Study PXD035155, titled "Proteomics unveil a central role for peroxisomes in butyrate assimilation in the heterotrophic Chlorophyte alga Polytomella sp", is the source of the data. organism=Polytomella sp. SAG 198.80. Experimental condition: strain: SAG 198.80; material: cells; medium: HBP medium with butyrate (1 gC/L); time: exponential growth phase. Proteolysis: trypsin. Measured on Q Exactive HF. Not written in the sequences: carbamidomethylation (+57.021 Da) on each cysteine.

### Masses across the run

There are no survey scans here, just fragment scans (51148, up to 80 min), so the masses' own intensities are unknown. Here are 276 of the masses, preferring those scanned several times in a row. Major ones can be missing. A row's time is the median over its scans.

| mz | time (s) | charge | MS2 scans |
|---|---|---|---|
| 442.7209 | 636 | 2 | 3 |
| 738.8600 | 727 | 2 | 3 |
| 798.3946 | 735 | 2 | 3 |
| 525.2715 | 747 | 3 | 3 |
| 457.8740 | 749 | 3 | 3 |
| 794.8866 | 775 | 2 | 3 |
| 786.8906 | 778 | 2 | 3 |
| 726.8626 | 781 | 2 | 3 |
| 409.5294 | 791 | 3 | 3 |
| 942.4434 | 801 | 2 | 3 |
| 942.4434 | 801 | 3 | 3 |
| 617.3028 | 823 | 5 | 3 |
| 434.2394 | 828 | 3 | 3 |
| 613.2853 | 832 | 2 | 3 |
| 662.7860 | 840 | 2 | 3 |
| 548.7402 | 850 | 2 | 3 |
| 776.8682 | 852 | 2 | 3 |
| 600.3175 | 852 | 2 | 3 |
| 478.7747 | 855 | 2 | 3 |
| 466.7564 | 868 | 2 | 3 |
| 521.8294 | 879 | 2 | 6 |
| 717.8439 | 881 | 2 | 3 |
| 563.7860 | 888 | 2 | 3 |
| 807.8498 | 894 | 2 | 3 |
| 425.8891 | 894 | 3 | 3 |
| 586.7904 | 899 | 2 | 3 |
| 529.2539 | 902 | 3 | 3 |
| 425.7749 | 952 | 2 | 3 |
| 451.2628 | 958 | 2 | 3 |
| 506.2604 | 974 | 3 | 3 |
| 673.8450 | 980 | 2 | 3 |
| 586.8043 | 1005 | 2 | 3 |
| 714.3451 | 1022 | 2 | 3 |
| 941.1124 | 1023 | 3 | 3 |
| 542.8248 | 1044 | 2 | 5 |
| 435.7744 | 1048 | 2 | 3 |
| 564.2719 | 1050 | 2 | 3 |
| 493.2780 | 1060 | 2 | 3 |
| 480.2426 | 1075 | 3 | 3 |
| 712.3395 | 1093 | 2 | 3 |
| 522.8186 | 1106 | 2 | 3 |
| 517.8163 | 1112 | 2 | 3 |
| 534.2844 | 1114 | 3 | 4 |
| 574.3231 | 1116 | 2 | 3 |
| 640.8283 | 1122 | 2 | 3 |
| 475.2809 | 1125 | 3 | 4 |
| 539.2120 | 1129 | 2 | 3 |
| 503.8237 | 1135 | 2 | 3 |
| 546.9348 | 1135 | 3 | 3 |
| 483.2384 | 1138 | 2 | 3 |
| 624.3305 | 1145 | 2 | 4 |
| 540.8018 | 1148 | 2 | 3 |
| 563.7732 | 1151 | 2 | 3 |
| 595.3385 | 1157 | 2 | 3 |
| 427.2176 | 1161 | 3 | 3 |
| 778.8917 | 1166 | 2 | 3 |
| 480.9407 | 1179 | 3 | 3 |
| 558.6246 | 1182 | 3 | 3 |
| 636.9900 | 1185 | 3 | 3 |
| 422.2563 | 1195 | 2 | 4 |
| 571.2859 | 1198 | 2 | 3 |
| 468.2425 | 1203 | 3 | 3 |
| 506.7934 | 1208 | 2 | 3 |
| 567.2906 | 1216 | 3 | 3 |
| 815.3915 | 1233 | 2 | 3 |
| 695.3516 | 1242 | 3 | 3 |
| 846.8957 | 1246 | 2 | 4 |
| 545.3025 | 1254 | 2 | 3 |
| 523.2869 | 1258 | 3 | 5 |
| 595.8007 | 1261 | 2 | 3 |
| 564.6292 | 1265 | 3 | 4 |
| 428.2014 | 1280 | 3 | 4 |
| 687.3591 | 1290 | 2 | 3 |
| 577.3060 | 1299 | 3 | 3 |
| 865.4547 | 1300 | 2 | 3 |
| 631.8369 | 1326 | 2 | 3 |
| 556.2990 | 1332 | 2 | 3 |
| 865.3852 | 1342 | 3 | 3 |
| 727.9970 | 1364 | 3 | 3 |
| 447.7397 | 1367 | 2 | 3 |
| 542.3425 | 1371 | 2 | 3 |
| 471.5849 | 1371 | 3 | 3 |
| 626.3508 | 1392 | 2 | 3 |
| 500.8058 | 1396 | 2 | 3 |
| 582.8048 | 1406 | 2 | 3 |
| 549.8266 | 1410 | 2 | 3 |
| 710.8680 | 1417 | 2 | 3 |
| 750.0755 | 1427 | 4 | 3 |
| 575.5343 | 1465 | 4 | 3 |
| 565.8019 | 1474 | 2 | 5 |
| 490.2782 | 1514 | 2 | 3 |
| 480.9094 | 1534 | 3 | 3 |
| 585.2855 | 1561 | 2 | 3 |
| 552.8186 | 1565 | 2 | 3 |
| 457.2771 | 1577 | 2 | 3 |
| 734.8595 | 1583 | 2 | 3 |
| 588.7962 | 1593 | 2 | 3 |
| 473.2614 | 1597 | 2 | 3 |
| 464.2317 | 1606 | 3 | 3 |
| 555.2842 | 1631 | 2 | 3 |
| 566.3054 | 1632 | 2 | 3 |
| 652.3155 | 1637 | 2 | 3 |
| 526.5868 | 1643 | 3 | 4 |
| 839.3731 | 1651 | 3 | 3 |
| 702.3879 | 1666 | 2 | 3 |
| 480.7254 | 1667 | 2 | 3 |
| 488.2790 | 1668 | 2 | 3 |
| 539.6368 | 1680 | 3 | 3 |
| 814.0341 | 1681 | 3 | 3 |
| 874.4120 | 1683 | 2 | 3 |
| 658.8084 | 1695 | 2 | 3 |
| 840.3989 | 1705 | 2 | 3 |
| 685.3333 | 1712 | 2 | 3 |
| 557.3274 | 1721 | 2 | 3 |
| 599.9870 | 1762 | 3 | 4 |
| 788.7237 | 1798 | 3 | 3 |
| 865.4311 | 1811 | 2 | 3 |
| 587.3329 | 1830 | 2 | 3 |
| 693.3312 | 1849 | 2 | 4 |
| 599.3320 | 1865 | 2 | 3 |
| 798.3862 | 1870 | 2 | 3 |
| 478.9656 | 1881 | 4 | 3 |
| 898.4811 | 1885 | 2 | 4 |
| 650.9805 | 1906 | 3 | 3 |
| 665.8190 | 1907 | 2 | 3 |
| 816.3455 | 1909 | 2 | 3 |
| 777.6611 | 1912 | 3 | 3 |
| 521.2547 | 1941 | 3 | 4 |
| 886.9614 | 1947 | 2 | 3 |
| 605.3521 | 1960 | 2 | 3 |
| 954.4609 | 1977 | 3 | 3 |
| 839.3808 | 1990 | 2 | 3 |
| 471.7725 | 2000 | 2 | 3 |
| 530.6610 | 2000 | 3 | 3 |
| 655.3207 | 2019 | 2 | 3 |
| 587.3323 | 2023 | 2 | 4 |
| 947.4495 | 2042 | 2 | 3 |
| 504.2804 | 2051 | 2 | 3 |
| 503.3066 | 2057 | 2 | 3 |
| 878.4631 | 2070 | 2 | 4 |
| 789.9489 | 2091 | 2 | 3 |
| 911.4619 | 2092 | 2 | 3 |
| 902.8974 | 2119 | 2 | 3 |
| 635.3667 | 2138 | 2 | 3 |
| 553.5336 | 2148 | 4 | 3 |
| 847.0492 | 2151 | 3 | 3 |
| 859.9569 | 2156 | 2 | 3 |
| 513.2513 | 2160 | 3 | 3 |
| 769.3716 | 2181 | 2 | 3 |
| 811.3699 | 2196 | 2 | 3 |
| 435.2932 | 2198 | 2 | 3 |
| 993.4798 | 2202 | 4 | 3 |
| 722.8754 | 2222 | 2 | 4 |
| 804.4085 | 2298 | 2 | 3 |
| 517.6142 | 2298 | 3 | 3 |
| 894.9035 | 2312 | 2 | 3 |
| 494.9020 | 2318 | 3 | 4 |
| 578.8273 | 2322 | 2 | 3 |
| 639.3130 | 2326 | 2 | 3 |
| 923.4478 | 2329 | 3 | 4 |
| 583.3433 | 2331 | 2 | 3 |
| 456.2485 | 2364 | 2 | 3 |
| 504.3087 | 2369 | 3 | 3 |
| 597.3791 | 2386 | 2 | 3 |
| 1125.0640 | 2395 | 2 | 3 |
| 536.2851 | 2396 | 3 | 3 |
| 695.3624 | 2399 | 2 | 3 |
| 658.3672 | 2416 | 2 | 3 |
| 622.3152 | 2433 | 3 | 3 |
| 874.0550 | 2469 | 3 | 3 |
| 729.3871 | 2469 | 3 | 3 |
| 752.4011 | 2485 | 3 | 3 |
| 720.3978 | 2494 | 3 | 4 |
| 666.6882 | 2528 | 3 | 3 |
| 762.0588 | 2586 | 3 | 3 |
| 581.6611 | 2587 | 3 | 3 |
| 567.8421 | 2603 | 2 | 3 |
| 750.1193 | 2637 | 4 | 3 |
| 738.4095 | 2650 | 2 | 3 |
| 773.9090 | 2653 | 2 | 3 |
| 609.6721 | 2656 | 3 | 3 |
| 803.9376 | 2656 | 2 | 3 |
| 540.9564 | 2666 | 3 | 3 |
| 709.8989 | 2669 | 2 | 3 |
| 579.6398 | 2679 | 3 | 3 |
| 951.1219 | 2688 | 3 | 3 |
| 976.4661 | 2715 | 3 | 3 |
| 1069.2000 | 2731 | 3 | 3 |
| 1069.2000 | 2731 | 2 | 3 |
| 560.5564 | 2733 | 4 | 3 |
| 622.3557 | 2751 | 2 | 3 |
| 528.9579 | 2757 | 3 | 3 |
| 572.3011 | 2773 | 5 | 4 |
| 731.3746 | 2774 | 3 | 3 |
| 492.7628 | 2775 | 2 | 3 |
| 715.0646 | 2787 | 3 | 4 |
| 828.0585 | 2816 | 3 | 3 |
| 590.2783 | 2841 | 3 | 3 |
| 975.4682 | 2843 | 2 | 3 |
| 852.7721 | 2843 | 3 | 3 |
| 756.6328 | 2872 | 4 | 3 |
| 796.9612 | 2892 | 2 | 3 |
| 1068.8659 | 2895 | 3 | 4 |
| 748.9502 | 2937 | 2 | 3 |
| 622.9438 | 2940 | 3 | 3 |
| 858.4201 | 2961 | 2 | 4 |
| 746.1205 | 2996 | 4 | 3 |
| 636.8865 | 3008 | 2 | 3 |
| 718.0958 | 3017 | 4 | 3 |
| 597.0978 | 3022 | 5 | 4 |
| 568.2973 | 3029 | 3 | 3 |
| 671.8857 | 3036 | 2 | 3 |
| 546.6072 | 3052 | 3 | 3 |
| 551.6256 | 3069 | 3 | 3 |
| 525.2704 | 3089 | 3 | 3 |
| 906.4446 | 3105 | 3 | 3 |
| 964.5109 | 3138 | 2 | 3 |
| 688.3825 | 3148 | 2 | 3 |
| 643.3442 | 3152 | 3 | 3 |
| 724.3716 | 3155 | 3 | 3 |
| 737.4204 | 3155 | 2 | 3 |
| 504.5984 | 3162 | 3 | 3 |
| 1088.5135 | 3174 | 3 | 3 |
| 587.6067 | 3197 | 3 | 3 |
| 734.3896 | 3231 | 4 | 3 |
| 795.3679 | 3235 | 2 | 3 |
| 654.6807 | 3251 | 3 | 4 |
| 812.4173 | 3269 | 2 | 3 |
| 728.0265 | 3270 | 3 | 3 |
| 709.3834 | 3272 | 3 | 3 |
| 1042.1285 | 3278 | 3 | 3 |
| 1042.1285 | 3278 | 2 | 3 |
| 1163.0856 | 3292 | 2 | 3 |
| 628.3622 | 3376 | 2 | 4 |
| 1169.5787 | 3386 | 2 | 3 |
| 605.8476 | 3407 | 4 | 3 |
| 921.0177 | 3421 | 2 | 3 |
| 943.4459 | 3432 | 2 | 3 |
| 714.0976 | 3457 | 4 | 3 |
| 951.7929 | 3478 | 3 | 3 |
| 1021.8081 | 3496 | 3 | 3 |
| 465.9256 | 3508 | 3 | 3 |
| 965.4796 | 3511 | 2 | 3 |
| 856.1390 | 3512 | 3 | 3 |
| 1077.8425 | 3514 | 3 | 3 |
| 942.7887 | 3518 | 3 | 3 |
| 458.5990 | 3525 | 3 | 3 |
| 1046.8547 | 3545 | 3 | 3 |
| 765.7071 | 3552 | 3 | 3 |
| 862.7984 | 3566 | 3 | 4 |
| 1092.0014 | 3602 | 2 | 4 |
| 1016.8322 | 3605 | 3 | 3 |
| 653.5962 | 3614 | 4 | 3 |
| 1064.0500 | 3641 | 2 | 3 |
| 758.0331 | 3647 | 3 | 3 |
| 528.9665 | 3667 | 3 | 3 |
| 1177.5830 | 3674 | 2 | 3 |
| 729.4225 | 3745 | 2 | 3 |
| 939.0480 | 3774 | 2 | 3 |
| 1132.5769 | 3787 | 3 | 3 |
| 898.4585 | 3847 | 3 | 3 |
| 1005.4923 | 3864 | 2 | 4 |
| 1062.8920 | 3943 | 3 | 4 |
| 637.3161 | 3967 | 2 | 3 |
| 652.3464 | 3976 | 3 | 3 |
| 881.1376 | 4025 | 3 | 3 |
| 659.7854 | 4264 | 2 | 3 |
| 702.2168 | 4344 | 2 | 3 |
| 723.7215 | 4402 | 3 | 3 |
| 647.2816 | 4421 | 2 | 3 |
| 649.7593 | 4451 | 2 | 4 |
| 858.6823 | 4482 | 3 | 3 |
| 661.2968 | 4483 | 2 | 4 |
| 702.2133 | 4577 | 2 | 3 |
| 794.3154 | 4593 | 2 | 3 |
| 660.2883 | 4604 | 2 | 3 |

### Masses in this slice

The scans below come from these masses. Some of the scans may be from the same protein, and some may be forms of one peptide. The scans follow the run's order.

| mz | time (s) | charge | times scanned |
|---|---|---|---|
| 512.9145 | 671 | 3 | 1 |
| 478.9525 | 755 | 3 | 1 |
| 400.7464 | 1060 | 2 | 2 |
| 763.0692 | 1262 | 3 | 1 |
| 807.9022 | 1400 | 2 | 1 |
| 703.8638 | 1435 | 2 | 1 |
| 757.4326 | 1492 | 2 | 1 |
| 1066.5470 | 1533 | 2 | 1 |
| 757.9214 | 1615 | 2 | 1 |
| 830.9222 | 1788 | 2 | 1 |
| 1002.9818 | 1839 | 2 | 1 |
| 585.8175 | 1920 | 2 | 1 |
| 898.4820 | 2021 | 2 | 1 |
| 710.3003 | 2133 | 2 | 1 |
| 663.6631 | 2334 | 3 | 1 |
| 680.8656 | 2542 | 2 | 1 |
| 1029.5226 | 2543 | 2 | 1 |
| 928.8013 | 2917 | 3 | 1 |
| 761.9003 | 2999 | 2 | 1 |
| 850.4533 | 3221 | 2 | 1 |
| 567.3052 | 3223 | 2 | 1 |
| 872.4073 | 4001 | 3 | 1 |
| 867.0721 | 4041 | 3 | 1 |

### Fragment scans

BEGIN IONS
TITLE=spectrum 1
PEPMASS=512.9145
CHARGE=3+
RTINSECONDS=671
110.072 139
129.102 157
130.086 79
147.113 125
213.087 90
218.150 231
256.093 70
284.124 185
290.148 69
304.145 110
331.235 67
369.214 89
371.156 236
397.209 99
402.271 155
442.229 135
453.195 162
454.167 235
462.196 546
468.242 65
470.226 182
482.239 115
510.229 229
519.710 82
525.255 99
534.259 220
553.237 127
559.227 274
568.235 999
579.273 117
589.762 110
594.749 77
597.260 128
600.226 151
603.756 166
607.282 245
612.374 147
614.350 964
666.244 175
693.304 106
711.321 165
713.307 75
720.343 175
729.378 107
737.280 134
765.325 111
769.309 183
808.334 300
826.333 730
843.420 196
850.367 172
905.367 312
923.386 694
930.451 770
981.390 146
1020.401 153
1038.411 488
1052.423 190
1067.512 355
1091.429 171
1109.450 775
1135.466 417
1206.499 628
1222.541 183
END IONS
Match: PGSEVHSNDPDAIAK
Conf.: confident, 99%
Fragment assignments:
ion	m/z
y1	147.11
y2	218.15
y3	331.24
y4	402.27
y6	614.35
y7	729.38
y8	843.42
y9	930.45
y10	1067.51
y10(2+)	534.26
y14(2+)	720.34
b4	371.16
b5	470.23
b6	607.28
b6(2+)	304.15
b9	923.39
b9(2+)	462.20
b11	1135.47
b11(2+)	568.24
b12	1206.50
b12(2+)	603.76
y1-H2O	129.10
y1-NH3	130.09
y10-H2O(2+)	525.26
b9-H2O	905.37
b9-H2O(2+)	453.20
b11-H2O(2+)	559.23
b12-H2O(2+)	594.75
a5	442.23
internal-DP	213.09
internal-PDA	284.12
internal-PDAI	397.21
internal-HSND	454.17
internal-PDAIA	468.24
immonium H	110.07

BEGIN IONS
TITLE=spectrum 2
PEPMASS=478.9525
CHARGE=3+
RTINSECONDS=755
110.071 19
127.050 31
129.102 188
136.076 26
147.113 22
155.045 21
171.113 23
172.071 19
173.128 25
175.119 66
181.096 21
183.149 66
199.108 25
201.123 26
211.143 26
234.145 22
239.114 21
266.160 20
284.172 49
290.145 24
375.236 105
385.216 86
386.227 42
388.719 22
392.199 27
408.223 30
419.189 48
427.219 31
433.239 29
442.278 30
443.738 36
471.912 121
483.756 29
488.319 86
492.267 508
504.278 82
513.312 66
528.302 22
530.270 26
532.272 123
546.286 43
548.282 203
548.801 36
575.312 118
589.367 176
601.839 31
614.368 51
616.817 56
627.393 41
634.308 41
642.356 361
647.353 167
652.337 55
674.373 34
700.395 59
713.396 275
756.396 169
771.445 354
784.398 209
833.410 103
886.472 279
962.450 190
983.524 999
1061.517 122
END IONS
Match: LKPLPDGSKNPLR
Conf.: confident, 98%
Fragment assignments:
ion	m/z
y1	175.12
y5	627.39
y7	771.45
y7(2+)	386.23
y8	886.47
y8(2+)	443.74
y9	983.52
y9(2+)	492.27
y9-NH3(2+)	483.76

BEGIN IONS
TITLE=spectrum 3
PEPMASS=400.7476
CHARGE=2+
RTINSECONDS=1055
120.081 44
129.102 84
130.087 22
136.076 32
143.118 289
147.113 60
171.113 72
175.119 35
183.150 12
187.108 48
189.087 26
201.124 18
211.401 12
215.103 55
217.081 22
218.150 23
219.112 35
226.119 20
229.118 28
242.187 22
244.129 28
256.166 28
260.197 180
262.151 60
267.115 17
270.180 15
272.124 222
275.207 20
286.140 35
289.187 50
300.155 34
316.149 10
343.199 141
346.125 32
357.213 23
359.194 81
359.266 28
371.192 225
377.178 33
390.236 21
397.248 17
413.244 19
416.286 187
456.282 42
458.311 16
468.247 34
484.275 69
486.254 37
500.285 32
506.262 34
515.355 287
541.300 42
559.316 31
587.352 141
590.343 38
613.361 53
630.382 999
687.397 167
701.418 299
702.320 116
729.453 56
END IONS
Match: AVDVGVLK
Conf.: confident, 99%
Fragment assignments:
ion	m/z
y1	147.11
y2	260.20
y3	359.27
y4	416.29
y5	515.36
y6	630.38
y7	729.45
b2	171.11
b3	286.14
b6	541.30
y1-H2O	129.10
y1-NH3	130.09
y2-H2O	242.19
y6-NH3	613.36
a2	143.12
internal-VD-CO	187.11
internal-VD	215.10
internal-VGV	256.17
internal-GVL	270.18
internal-DVG	272.12
internal-VDVG	371.19

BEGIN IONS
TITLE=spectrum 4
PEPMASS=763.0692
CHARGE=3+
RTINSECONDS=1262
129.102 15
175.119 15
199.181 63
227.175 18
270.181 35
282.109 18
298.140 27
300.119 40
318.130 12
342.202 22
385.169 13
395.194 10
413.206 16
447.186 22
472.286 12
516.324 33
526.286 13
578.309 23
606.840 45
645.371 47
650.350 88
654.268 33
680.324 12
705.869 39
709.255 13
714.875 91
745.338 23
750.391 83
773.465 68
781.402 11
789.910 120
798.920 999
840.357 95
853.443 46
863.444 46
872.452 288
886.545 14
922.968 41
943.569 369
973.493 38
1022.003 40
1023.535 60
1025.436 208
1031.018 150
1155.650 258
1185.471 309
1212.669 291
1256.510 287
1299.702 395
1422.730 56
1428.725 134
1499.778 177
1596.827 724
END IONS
Match: IIDTTFPAESGPDGLKENVKR
Conf.: confident, 99%
Fragment assignments:
ion	m/z
y1	175.12
y4	516.32
y5	645.37
y6	773.47
y7	886.55
y8	943.57
y8(2+)	472.29
y10	1155.65
y11	1212.67
y11(2+)	606.84
y12	1299.70
y12(2+)	650.35
y13	1428.73
y13(2+)	714.88
y14	1499.78
y14(2+)	750.39
y15	1596.83
y15(2+)	798.92
y16(2+)	872.45
y17(2+)	922.97
y18(2+)	973.49
y19(2+)	1031.02
b2	227.18
b3	342.20
y13-H2O(2+)	705.87
y15-H2O(2+)	789.91
y16-H2O(2+)	863.44
y19-H2O(2+)	1022.00
b5-H2O	526.29
a2	199.18
internal-PAE	298.14
internal-DTT-H2O	300.12
internal-DTT	318.13
internal-PAES	385.17

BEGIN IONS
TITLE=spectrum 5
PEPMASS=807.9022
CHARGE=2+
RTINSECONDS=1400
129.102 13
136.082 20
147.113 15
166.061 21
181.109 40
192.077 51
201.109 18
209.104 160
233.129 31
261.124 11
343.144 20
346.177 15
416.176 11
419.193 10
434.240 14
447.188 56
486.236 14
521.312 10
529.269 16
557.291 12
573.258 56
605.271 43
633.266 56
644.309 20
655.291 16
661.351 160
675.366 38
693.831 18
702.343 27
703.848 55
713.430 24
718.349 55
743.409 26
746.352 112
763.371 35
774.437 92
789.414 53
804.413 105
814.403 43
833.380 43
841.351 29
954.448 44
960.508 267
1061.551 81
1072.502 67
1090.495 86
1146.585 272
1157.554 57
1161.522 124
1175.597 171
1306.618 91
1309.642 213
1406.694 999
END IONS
Match: AHPYGEWLSQEAVK
Conf.: confident, 99%
Fragment assignments:
ion	m/z
y1	147.11
y6	661.35
y7	774.44
y8	960.51
y10	1146.59
y11	1309.64
y12	1406.69
y12(2+)	703.85
b2	209.10
b8	954.45
y1-H2O	129.10
y5-NH3	557.29
y13-H2O(2+)	763.37
a2	181.11
internal-PY-CO	233.13
internal-PY	261.12
internal-SQEA	416.18
internal-PYGE	447.19
internal-GEWL	486.24
internal-PYGEW	633.27
internal-PYGEWL	746.35

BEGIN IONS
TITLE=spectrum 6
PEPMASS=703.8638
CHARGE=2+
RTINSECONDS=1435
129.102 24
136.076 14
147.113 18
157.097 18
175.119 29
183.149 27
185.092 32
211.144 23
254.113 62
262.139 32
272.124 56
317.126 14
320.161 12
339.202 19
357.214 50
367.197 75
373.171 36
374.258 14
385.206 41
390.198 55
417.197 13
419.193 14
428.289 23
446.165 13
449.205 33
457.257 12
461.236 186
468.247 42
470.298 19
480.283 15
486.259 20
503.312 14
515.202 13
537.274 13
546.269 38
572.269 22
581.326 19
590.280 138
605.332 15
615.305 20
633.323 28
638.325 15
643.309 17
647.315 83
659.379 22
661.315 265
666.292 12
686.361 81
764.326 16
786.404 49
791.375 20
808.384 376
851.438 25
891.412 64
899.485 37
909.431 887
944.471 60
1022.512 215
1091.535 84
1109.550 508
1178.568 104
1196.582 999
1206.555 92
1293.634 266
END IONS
Match: IPSSITFAEAQDK
Conf.: confident, 99%
Fragment assignments:
ion	m/z
y1	147.11
y2	262.14
y3	390.20
y4	461.24
y5	590.28
y6	661.32
y7	808.38
y8	909.43
y9	1022.51
y10	1109.55
y11	1196.58
y12	1293.63
y12(2+)	647.32
b2	211.14
b4	385.21
y1-H2O	129.10
y3-NH3	373.17
y5-H2O	572.27
y6-H2O	643.31
y10-H2O	1091.54
y10-H2O(2+)	546.27
y11-H2O	1178.57
b4-H2O	367.20
b5-H2O	480.28
b6-H2O	581.33
a2	183.15
a4	357.21
internal-PS-CO	157.10
internal-PS	185.09
internal-PSS-H2O	254.11
internal-PSS	272.12
internal-TFA	320.16
internal-FAEA	419.19
internal-TFAE	449.21
internal-PSSIT	486.26
internal-PSSITF	633.32

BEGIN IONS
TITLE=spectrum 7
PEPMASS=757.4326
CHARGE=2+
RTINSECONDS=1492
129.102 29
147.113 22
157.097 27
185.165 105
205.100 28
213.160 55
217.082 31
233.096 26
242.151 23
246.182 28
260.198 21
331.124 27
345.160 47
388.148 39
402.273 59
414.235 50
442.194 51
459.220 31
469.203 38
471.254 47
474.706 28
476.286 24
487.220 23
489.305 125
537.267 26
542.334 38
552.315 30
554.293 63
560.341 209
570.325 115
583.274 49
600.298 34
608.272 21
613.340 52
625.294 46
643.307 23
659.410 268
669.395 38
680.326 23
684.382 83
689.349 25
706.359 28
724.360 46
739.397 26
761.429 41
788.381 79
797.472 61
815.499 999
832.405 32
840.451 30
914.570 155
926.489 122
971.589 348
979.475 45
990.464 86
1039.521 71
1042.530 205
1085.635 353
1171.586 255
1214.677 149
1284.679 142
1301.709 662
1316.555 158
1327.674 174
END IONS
Match: LVSENGVGVVASGVVK
Conf.: confident, 99%
Fragment assignments:
ion	m/z
y1	147.11
y2	246.18
y4	402.27
y5	489.31
y6	560.34
y7	659.41
y9	815.50
y10	914.57
y11	971.59
y12	1085.64
y13	1214.68
y14	1301.71
b2	213.16
b6	600.30
y1-H2O	129.10
y6-H2O	542.33
y14-NH3	1284.68
b6-NH3	583.27
a2	185.17
internal-GV	157.10
internal-SE	217.08
internal-SEN	331.12
internal-SENG	388.15

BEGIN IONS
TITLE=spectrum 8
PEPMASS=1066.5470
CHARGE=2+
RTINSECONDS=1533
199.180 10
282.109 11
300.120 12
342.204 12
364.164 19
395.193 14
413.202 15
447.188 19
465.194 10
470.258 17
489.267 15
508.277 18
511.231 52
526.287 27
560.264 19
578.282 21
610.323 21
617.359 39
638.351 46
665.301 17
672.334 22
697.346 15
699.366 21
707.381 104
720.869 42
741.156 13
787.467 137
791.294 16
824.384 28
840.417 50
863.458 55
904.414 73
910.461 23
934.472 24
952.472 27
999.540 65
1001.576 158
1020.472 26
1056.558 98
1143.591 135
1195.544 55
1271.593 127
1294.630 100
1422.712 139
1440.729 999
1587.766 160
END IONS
Match: IIDTTFPAESGPDGLKENVK isolated at M+1
Conf.: fairly confident, 90%
Fragment assignments:
ion	m/z
y4	489.27
y5	617.36
y7	787.47
y9	999.54
y10	1056.56
y11	1143.59
y13(2+)	672.33
y14	1440.73
y14(2+)	720.87
b3	342.20
y14-H2O	1422.71
b5-H2O	526.29
b18-H2O(2+)	934.47
a2	199.18
internal-DTTF	465.19

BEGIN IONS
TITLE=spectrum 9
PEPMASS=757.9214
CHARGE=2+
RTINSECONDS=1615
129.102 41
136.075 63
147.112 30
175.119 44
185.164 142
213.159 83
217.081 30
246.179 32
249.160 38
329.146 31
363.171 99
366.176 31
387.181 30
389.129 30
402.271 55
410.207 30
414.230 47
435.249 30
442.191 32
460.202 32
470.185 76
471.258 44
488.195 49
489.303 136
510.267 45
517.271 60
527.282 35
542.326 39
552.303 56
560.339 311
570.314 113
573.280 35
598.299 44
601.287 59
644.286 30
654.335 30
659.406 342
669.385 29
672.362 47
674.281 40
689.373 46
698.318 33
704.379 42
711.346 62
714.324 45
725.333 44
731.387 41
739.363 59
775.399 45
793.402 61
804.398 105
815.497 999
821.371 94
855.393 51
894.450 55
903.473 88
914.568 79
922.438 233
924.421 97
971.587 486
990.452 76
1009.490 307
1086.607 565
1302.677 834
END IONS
Relative to scan 7, this peptide measures about 0.98 Da heavier. The peaks in common include scan 7's y2, y4, y5, y6, y7, y9, y10 and y11. Shifted by that mass: scan 7's b6 to 601.29, y12 to 1086.61, y14 to 1302.68.
Match: LVSEN(+0.98)GVGVVASGVVK
Conf.: confident, 99%
Fragment assignments:
ion	m/z
y1	147.11
y2	246.18
y4	402.27
y5	489.30
y6	560.34
y7	659.41
y9	815.50
y10	914.57
y11	971.59
y12	1086.61
y14	1302.68
b2	213.16
b6	601.29
y1-H2O	129.10
y6-H2O	542.33
b8-H2O	739.36
a2	185.16
internal-SE	217.08
internal-N(+0.98)GVG	329.15
internal-SEN(+0.98)G	389.13

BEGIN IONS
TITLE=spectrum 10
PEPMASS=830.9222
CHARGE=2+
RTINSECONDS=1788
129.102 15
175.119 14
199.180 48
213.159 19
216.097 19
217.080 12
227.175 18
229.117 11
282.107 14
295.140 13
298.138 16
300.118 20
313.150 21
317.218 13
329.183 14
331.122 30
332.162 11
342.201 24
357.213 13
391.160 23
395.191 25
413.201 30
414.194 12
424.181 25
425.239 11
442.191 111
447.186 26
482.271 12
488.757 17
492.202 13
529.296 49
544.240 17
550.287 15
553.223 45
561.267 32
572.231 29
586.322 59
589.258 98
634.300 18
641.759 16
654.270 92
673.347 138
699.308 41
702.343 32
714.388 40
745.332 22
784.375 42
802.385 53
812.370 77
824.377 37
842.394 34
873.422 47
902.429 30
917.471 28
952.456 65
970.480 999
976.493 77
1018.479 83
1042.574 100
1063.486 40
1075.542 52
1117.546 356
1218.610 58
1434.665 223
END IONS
Compared with scan 4, this peptide measures about 626.36 Da lighter. The peaks in common include scan 4's b2 and b3. Shifted by that mass: scan 4's y8 to 317.22 (y3 here), y10 to 529.30 (y5 here), y11 to 586.32 (y6 here), y12 to 673.35 (y7 here), y13 to 802.39 (y8 here).
Match: IIDTTFPAESGPDGLK
Conf.: confident, 99%
Fragment assignments:
ion	m/z
y3	317.22
y5	529.30
y6	586.32
y7	673.35
y8	802.39
y9	873.42
y10	970.48
y11	1117.55
y12	1218.61
y14	1434.67
b2	227.18
b3	342.20
b10	1075.54
y1-H2O	129.10
y8-H2O	784.38
y10-H2O	952.46
b4-H2O	425.24
a2	199.18
internal-DT	217.08
internal-ID	229.12
internal-PAE	298.14
internal-PAESG	442.19

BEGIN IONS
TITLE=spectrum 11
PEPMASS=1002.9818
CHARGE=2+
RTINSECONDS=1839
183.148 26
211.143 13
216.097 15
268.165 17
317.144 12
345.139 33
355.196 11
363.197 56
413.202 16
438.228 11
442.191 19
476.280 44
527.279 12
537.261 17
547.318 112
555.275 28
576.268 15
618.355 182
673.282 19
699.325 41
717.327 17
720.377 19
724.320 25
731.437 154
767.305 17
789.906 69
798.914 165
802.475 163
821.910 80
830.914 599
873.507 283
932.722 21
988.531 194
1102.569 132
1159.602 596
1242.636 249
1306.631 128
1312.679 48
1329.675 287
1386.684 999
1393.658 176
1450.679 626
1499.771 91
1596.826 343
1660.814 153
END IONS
Match: TGGEPLGSM(+15.99)GNDAALAALSTR
Conf.: confident, 99%
Fragment assignments:
ion	m/z
y3	363.20
y4	476.28
y5	547.32
y6	618.36
y7	731.44
y8	802.48
y9	873.51
y10	988.53
y11	1102.57
y12	1159.60
y13	1306.63
y14	1393.66
y15	1450.68
y17	1660.81
y17(2+)	830.91
b3	216.10
b4	345.14
b5	442.19
b6	555.28
b8	699.33
y13-CH4SO	1242.64
y14-CH4SO	1329.68
y15-CH4SO	1386.68
y15-NH3(2+)	717.33
y16-CH4SO	1499.77
y17-CH4SO	1596.83
y17-CH4SO(2+)	798.91
y17-H2O(2+)	821.91
b6-H2O	537.26
a4	317.14
a6	527.28
internal-PL-CO	183.15
internal-PL	211.14
internal-PLG	268.17
internal-PLGS	355.20

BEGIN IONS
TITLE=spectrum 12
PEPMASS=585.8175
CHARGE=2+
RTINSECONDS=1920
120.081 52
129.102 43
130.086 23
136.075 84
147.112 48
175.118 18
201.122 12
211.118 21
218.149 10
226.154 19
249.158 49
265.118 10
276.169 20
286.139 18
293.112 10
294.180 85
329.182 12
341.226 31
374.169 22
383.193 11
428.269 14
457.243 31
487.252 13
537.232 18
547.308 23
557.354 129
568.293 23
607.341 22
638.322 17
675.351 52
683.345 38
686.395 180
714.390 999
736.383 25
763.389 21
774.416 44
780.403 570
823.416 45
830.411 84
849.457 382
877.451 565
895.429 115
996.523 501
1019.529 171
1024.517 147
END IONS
Match: ARLPFEYFK
Conf.: confident, 99%
Fragment assignments:
ion	m/z
y1	147.11
y2	294.18
y3	457.24
y6	830.41
b3	341.23
b6	714.39
b7	877.45
b8	1024.52
y1-H2O	129.10
y1-NH3	130.09
y2-H2O	276.17
b2-NH3	211.12
a6	686.40
a7	849.46
a8	996.52
internal-EY-CO	265.12
internal-EY	293.11
internal-PFE	374.17
internal-LPFE	487.25
internal-PFEY	537.23
immonium F	120.08
immonium Y	136.08

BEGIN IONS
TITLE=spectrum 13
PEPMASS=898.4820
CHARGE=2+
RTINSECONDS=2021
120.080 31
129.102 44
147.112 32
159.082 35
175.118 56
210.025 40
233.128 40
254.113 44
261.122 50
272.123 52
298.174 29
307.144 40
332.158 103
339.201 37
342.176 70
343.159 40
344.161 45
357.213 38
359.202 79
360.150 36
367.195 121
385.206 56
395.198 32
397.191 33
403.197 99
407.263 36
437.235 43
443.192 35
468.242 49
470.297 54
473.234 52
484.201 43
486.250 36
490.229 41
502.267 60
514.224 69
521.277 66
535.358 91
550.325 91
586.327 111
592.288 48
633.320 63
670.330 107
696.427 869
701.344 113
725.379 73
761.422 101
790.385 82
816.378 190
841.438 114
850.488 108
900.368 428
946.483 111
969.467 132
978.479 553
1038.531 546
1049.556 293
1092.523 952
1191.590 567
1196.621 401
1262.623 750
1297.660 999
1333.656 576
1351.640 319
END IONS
Match: IPSSITFAEAQDKFIK isolated at M+1
Conf.: confident, 99%
Fragment assignments:
ion	m/z
y1	147.11
y3	407.26
y4	535.36
y9	1049.56
y10	1196.62
y11	1297.66
y15(2+)	841.44
b3	298.17
b4	385.21
b9	946.48
y1-H2O	129.10
y6-NH3	761.42
b4-H2O	367.20
a4	357.21
internal-PSS-H2O	254.11
internal-PSS	272.12
internal-PSSIT	486.25
internal-PSSITF	633.32
immonium F	120.08

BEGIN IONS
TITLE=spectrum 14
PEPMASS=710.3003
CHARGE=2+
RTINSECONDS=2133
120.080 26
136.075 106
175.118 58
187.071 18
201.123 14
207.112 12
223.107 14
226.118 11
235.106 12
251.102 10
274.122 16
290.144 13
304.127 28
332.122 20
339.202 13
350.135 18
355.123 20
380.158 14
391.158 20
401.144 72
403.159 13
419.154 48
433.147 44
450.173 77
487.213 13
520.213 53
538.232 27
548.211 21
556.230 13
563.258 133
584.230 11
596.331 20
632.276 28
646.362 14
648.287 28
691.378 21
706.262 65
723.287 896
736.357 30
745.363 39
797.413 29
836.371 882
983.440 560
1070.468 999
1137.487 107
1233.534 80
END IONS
Match: EGYSFICLCDR
Conf.: fairly confident, 90%
Fragment assignments:
ion	m/z
y1	175.12
y2	290.14
y3	450.17
y4	563.26
y5	723.29
y6	836.37
y7	983.44
y8	1070.47
y9	1233.53
b2	187.07
b3	350.14
b5	584.23
y3-NH3	433.15
y5-NH3	706.26
b3-H2O	332.12
b4-H2O	419.15
internal-SF-CO	207.11
internal-YS-CO	223.11
internal-SF	235.11
internal-YS	251.10
internal-IC	274.12
immonium F	120.08
immonium Y	136.08

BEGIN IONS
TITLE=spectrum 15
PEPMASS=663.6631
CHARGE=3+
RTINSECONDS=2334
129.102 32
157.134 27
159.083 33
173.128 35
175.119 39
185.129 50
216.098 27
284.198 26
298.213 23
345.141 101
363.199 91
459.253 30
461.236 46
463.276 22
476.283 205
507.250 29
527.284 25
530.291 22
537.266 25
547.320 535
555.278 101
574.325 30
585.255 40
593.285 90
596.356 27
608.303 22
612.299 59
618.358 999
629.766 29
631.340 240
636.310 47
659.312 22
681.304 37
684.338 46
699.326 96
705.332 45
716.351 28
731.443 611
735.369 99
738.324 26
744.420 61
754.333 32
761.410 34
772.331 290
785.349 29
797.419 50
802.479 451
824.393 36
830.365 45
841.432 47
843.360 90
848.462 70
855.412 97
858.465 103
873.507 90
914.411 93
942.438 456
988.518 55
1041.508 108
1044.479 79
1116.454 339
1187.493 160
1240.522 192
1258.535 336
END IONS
Relative to scan 11, this peptide measures about 15.98 Da lighter. Shared peaks include that scan's b6, b8, y3, y4, y5, y6, y7 and y8.
Match: TGGEPLGSMGNDAALAALSTR
Conf.: confident, 99%
Fragment assignments:
ion	m/z
y1	175.12
y3	363.20
y4	476.28
y5	547.32
y6	618.36
y7	731.44
y8	802.48
b3	216.10
b4	345.14
b6	555.28
b7	612.30
b8	699.33
b9	830.37
b12	1116.45
b13	1187.49
b14	1258.54
y4-NH3	459.25
y5-NH3	530.29
b6-H2O	537.27
b14-H2O	1240.52
a6	527.28
internal-AL-CO	157.13
internal-AL	185.13

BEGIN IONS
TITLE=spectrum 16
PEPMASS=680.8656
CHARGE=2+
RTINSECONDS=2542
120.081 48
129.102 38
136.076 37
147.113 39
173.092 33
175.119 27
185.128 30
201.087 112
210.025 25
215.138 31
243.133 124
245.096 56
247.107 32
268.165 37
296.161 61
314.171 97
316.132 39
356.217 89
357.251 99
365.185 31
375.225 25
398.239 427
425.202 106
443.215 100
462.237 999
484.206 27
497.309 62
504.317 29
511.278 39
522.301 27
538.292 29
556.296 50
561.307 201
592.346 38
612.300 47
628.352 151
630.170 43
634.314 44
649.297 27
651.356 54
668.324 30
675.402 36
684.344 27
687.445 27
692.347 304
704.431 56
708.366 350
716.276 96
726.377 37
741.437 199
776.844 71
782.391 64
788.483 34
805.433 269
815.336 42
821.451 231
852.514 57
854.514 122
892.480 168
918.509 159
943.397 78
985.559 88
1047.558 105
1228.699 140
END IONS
Match: EALELLMVPM(+15.99)AK
Conf.: confident, 99%
Fragment assignments:
ion	m/z
y1	147.11
y3	365.19
y4	462.24
y5	561.31
y6	692.35
y7	805.43
y8	918.51
y9	1047.56
b2	201.09
b3	314.17
b4	443.22
b5	556.30
y1-H2O	129.10
y4-CH4SO	398.24
y5-CH4SO	497.31
y6-CH4SO	628.35
y7-CH4SO	741.44
y8-CH4SO	854.51
b3-H2O	296.16
b4-H2O	425.20
b5-H2O	538.29
a2	173.09
internal-AL	185.13
internal-LE-CO	215.14
internal-LE	243.13
internal-PM(+15.99)	245.10
internal-PM(+15.99)A	316.13
internal-LEL	356.22

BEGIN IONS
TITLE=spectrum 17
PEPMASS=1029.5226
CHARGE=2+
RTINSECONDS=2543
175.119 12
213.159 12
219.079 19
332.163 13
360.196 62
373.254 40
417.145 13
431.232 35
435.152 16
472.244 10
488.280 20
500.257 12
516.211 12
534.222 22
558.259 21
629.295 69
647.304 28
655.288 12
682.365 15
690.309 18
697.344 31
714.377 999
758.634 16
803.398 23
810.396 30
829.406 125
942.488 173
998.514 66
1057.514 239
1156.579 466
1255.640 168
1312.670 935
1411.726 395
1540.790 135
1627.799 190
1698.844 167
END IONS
Match: VIM(+15.99)ASEVGVVDIDPEDVVR
Conf.: confident, 99%
Fragment assignments:
ion	m/z
y1	175.12
y3	373.25
y4	488.28
y6	714.38
y7	829.41
y8	942.49
y9	1057.51
y10	1156.58
y11	1255.64
y12	1312.67
y13	1411.73
y14	1540.79
y15	1627.80
y16	1698.84
b2	213.16
b3	360.20
b4	431.23
b6	647.30
b8	803.40
y6-NH3	697.34
b5-H2O	500.26
b6-H2O	629.30
internal-M(+15.99)A	219.08
internal-IM(+15.99)A	332.16
internal-M(+15.99)ASE	435.15

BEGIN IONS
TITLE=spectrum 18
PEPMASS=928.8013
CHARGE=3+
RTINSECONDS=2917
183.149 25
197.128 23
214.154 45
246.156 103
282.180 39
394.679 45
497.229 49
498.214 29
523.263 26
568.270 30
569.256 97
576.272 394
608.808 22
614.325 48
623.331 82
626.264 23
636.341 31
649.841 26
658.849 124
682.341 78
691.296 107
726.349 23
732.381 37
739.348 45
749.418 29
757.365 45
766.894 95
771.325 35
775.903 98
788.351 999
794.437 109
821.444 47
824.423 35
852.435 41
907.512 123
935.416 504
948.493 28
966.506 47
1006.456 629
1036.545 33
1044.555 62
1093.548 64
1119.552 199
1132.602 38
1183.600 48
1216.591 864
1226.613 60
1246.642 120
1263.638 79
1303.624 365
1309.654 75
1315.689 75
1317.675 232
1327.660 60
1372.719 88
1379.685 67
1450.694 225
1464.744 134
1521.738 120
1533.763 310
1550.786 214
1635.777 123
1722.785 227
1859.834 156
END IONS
Match: QLGTDALILHSNAFSPIAFPDGSADAR
Conf.: confident, 99%
Fragment assignments:
ion	m/z
y2	246.16
y6	576.27
y7	691.30
y8	788.35
y8(2+)	394.68
y9	935.42
y10	1006.46
y11	1119.55
y12	1216.59
y12(2+)	608.81
y13	1303.62
y14	1450.69
y15	1521.74
y16	1635.78
y17	1722.79
y18	1859.83
y8-NH3	771.33
b5-H2O	497.23
b5-NH3	498.21
b6-H2O	568.27
b6-NH3	569.26
b7-NH3	682.34
b8-H2O	794.44
b9-H2O	907.51
b11-NH3	1132.60
b12-NH3	1246.64
b12-H2O(2+)	623.33
b13-NH3	1317.68
b13-H2O(2+)	658.85
b14-NH3	1464.74
b14-H2O(2+)	732.38
b15-H2O	1550.79
b15-H2O(2+)	775.90
b16-H2O(2+)	824.42
a2	214.15
internal-PIA	282.18

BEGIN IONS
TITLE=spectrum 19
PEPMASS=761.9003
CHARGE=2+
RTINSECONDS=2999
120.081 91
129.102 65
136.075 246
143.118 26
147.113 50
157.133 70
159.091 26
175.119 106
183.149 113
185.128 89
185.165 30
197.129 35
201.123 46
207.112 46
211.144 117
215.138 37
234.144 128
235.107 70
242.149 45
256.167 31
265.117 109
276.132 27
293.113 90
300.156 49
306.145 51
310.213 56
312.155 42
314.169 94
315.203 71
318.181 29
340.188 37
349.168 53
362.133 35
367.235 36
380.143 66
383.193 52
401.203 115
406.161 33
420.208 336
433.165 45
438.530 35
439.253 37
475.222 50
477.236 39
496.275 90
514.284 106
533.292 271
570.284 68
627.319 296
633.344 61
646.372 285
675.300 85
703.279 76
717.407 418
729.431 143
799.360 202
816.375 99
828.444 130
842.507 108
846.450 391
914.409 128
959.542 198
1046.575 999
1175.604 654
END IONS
Match: LAYESLEALIADSK
Conf.: confident, 99%
Fragment assignments:
ion	m/z
y1	147.11
y2	234.14
y3	349.17
y4	420.21
y5	533.29
y6	646.37
y7	717.41
y8	846.45
y9	959.54
y10	1046.58
y11	1175.60
b2	185.13
b4	477.24
y1-H2O	129.10
y8-H2O	828.44
a2	157.13
internal-SL	201.12
internal-AY-CO	207.11
internal-AY	235.11
internal-YE-CO	265.12
internal-YE	293.11
internal-IAD	300.16
internal-LEA	314.17
internal-YES-H2O	362.13
internal-YES	380.14
internal-SLEA	401.20
immonium Y	136.08

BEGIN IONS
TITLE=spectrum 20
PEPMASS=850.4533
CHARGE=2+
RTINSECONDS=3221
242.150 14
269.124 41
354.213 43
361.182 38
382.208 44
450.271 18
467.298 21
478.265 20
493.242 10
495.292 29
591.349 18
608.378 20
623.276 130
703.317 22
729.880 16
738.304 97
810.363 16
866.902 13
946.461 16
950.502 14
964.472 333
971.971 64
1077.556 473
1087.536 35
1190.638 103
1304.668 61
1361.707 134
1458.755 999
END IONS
Match: LQPGNILLLDFDEGR
Conf.: confident, 99%
Fragment assignments:
ion	m/z
y3	361.18
y5	623.28
y6	738.30
y8	964.47
y9	1077.56
y10	1190.64
y12	1361.71
y13	1458.76
y13(2+)	729.88
b2	242.15
y8-H2O	946.46
b5-NH3	493.24
internal-PGN	269.12
internal-PGNI	382.21
internal-PGNIL	495.29
internal-PGNILL	608.38

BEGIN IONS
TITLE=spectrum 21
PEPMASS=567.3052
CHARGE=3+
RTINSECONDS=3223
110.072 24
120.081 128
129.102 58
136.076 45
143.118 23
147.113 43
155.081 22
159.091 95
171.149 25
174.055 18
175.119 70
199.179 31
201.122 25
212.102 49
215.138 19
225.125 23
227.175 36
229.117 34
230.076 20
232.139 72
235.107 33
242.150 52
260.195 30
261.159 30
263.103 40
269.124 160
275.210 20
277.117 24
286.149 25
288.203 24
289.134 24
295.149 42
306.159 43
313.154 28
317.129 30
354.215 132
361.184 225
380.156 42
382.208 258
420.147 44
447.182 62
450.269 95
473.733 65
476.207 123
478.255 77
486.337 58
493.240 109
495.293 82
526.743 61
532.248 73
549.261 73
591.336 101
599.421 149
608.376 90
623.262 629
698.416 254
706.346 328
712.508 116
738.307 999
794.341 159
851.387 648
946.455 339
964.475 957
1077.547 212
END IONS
Same neutral mass as scan 20, in a different charge state and at about the same time. Recurring here: scan 20's b2, y3, y6, y8 and y9.
Match: LQPGNILLLDFDEGR
Conf.: confident, 99%
Fragment assignments:
ion	m/z
y1	175.12
y2	232.14
y3	361.18
y4	476.21
y6	738.31
y7	851.39
y8	964.48
y9	1077.55
b2	242.15
y8-H2O	946.46
y8-H2O(2+)	473.73
b2-NH3	225.13
b5-NH3	493.24
internal-PG	155.08
internal-IL-CO	199.18
internal-LD-CO	201.12
internal-IL	227.18
internal-LD	229.12
internal-DF-CO	235.11
internal-DF	263.10
internal-PGN	269.12
internal-PGNI	382.21
internal-PGNIL	495.29
internal-PGNILL	608.38
immonium F	120.08

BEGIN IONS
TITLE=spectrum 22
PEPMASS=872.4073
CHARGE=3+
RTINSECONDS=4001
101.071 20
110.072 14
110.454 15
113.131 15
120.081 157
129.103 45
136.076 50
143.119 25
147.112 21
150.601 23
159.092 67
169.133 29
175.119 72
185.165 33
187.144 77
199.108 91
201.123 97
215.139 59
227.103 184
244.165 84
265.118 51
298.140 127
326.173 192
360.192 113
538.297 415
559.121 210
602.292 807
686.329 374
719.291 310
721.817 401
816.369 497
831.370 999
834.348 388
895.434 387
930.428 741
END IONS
Match: DLPEVMMMLIPEAWQNDPNM(+15.99)PK
Conf.: fairly confident, 90%
Fragment assignments:
ion	m/z
y1	147.11
y2	244.17
y5	602.29
y7	831.37
y12(2+)	721.82
b3	326.17
b7	816.37
y1-H2O	129.10
y5-CH4SO	538.30
a2	201.12
internal-PE-CO	199.11
internal-PE	227.10
internal-PEA	298.14
internal-PEVMMM	719.29
immonium Q	101.07
immonium W	159.09

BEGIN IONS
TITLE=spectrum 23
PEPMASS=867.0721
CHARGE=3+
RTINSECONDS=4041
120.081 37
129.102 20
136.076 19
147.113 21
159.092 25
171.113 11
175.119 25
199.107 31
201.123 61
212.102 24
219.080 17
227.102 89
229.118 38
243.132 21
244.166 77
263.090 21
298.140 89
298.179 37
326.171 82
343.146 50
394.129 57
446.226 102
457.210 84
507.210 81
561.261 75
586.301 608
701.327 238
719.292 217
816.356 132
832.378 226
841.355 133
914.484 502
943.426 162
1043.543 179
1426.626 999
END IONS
Compared with scan 22, the neutral mass is about 16.01 Da lighter. Recurring here: that scan's b3, b7, y1 and y2. Shifted by that mass: scan 22's y5 to 586.30.
Match: DLPEVMMMLIPEAWQNDPNMPK
Conf.: fairly confident, 90%
Fragment assignments:
ion	m/z
y1	147.11
y2	244.17
y5	586.30
y6	701.33
y8	943.43
y12	1426.63
b2	229.12
b3	326.17
b7	816.36
y1-H2O	129.10
a2	201.12
a3	298.18
internal-PE-CO	199.11
internal-PN	212.10
internal-PE	227.10
internal-PEA	298.14
internal-PNM	343.15
internal-MMM	394.13
internal-PEVM	457.21
internal-MMML	507.21
internal-PEVMMM	719.29
immonium W	159.09

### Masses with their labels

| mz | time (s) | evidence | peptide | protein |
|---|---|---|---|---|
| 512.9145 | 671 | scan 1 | PGSEVHSNDPDAIAK | Glutamine amidotransferase type-2 domain-containing protein (A0A7S0VRE8) |
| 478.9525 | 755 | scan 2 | LKPLPDGSKNPLR | Glutamine amidotransferase type-2 domain-containing protein (A0A7S0VRE8) |
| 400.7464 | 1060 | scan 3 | AVDVGVLK | Glutamine amidotransferase type-2 domain-containing protein (A0A7S0VRE8) |
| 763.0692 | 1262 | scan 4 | IIDTTFPAESGPDGLKENVKR | Glutamine amidotransferase type-2 domain-containing protein (A0A7S0VRE8) |
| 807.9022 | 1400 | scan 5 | AHPYGEWLSQEAVK | Glutamine amidotransferase type-2 domain-containing protein (A0A7S0VRE8) |
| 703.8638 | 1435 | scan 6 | IPSSITFAEAQDK | Glutamine amidotransferase type-2 domain-containing protein (A0A7S0VRE8) |
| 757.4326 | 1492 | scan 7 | LVSENGVGVVASGVVK | Glutamine amidotransferase type-2 domain-containing protein (A0A7S0VRE8) |
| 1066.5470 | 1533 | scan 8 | IIDTTFPAESGPDGLKENVK isolated at M+1 | Glutamine amidotransferase type-2 domain-containing protein (A0A7S0VRE8) |
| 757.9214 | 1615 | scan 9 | LVSEN(+0.98)GVGVVASGVVK | Glutamine amidotransferase type-2 domain-containing protein (A0A7S0VRE8) |
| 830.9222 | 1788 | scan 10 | IIDTTFPAESGPDGLK | Glutamine amidotransferase type-2 domain-containing protein (A0A7S0VRE8) |
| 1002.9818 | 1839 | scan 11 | TGGEPLGSM(+15.99)GNDAALAALSTR | Glutamine amidotransferase type-2 domain-containing protein (A0A7S0VRE8) |
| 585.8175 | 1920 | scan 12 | ARLPFEYFK | Glutamine amidotransferase type-2 domain-containing protein (A0A7S0VRE8) |
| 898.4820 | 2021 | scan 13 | IPSSITFAEAQDKFIK isolated at M+1 | Glutamine amidotransferase type-2 domain-containing protein (A0A7S0VRE8) |
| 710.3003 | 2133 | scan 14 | EGYSFICLCDR | Glutamine amidotransferase type-2 domain-containing protein (A0A7S0VRE8) |
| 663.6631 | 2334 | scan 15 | TGGEPLGSMGNDAALAALSTR | Glutamine amidotransferase type-2 domain-containing protein (A0A7S0VRE8) |
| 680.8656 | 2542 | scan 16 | EALELLMVPM(+15.99)AK | Glutamine amidotransferase type-2 domain-containing protein (A0A7S0VRE8) |
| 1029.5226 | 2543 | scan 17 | VIM(+15.99)ASEVGVVDIDPEDVVR | Glutamine amidotransferase type-2 domain-containing protein (A0A7S0VRE8) |
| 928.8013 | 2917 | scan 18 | QLGTDALILHSNAFSPIAFPDGSADAR | Glutamine amidotransferase type-2 domain-containing protein (A0A7S0VRE8) |
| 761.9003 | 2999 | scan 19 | LAYESLEALIADSK | Glutamine amidotransferase type-2 domain-containing protein (A0A7S0VRE8) |
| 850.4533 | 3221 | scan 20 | LQPGNILLLDFDEGR | Glutamine amidotransferase type-2 domain-containing protein (A0A7S0VRE8) |
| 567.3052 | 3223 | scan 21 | LQPGNILLLDFDEGR | Glutamine amidotransferase type-2 domain-containing protein (A0A7S0VRE8) |
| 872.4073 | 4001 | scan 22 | DLPEVMMMLIPEAWQNDPNM(+15.99)PK | Glutamine amidotransferase type-2 domain-containing protein (A0A7S0VRE8) |
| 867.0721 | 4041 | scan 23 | DLPEVMMMLIPEAWQNDPNMPK | Glutamine amidotransferase type-2 domain-containing protein (A0A7S0VRE8) |

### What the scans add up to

- Scans 1, 2, 3, 4, 5, 6, 7, 8, 9, 10, 11, 12, 13, 14, 15, 16, 17, 18, 19, 20, 21, 22 and 23: 19 peptides of Glutamine amidotransferase type-2 domain-containing protein (PPAR00522_LOCUS19650, A0A7S0VRE8, Polytomella parva). These scans cover residues 386-407, 459-477, 481-495, 509-522, 580-621, 691-711, 722-732, 793-830, 877-903, 917-931, 1029-1041 and 1137-1152 of its 1701 residues.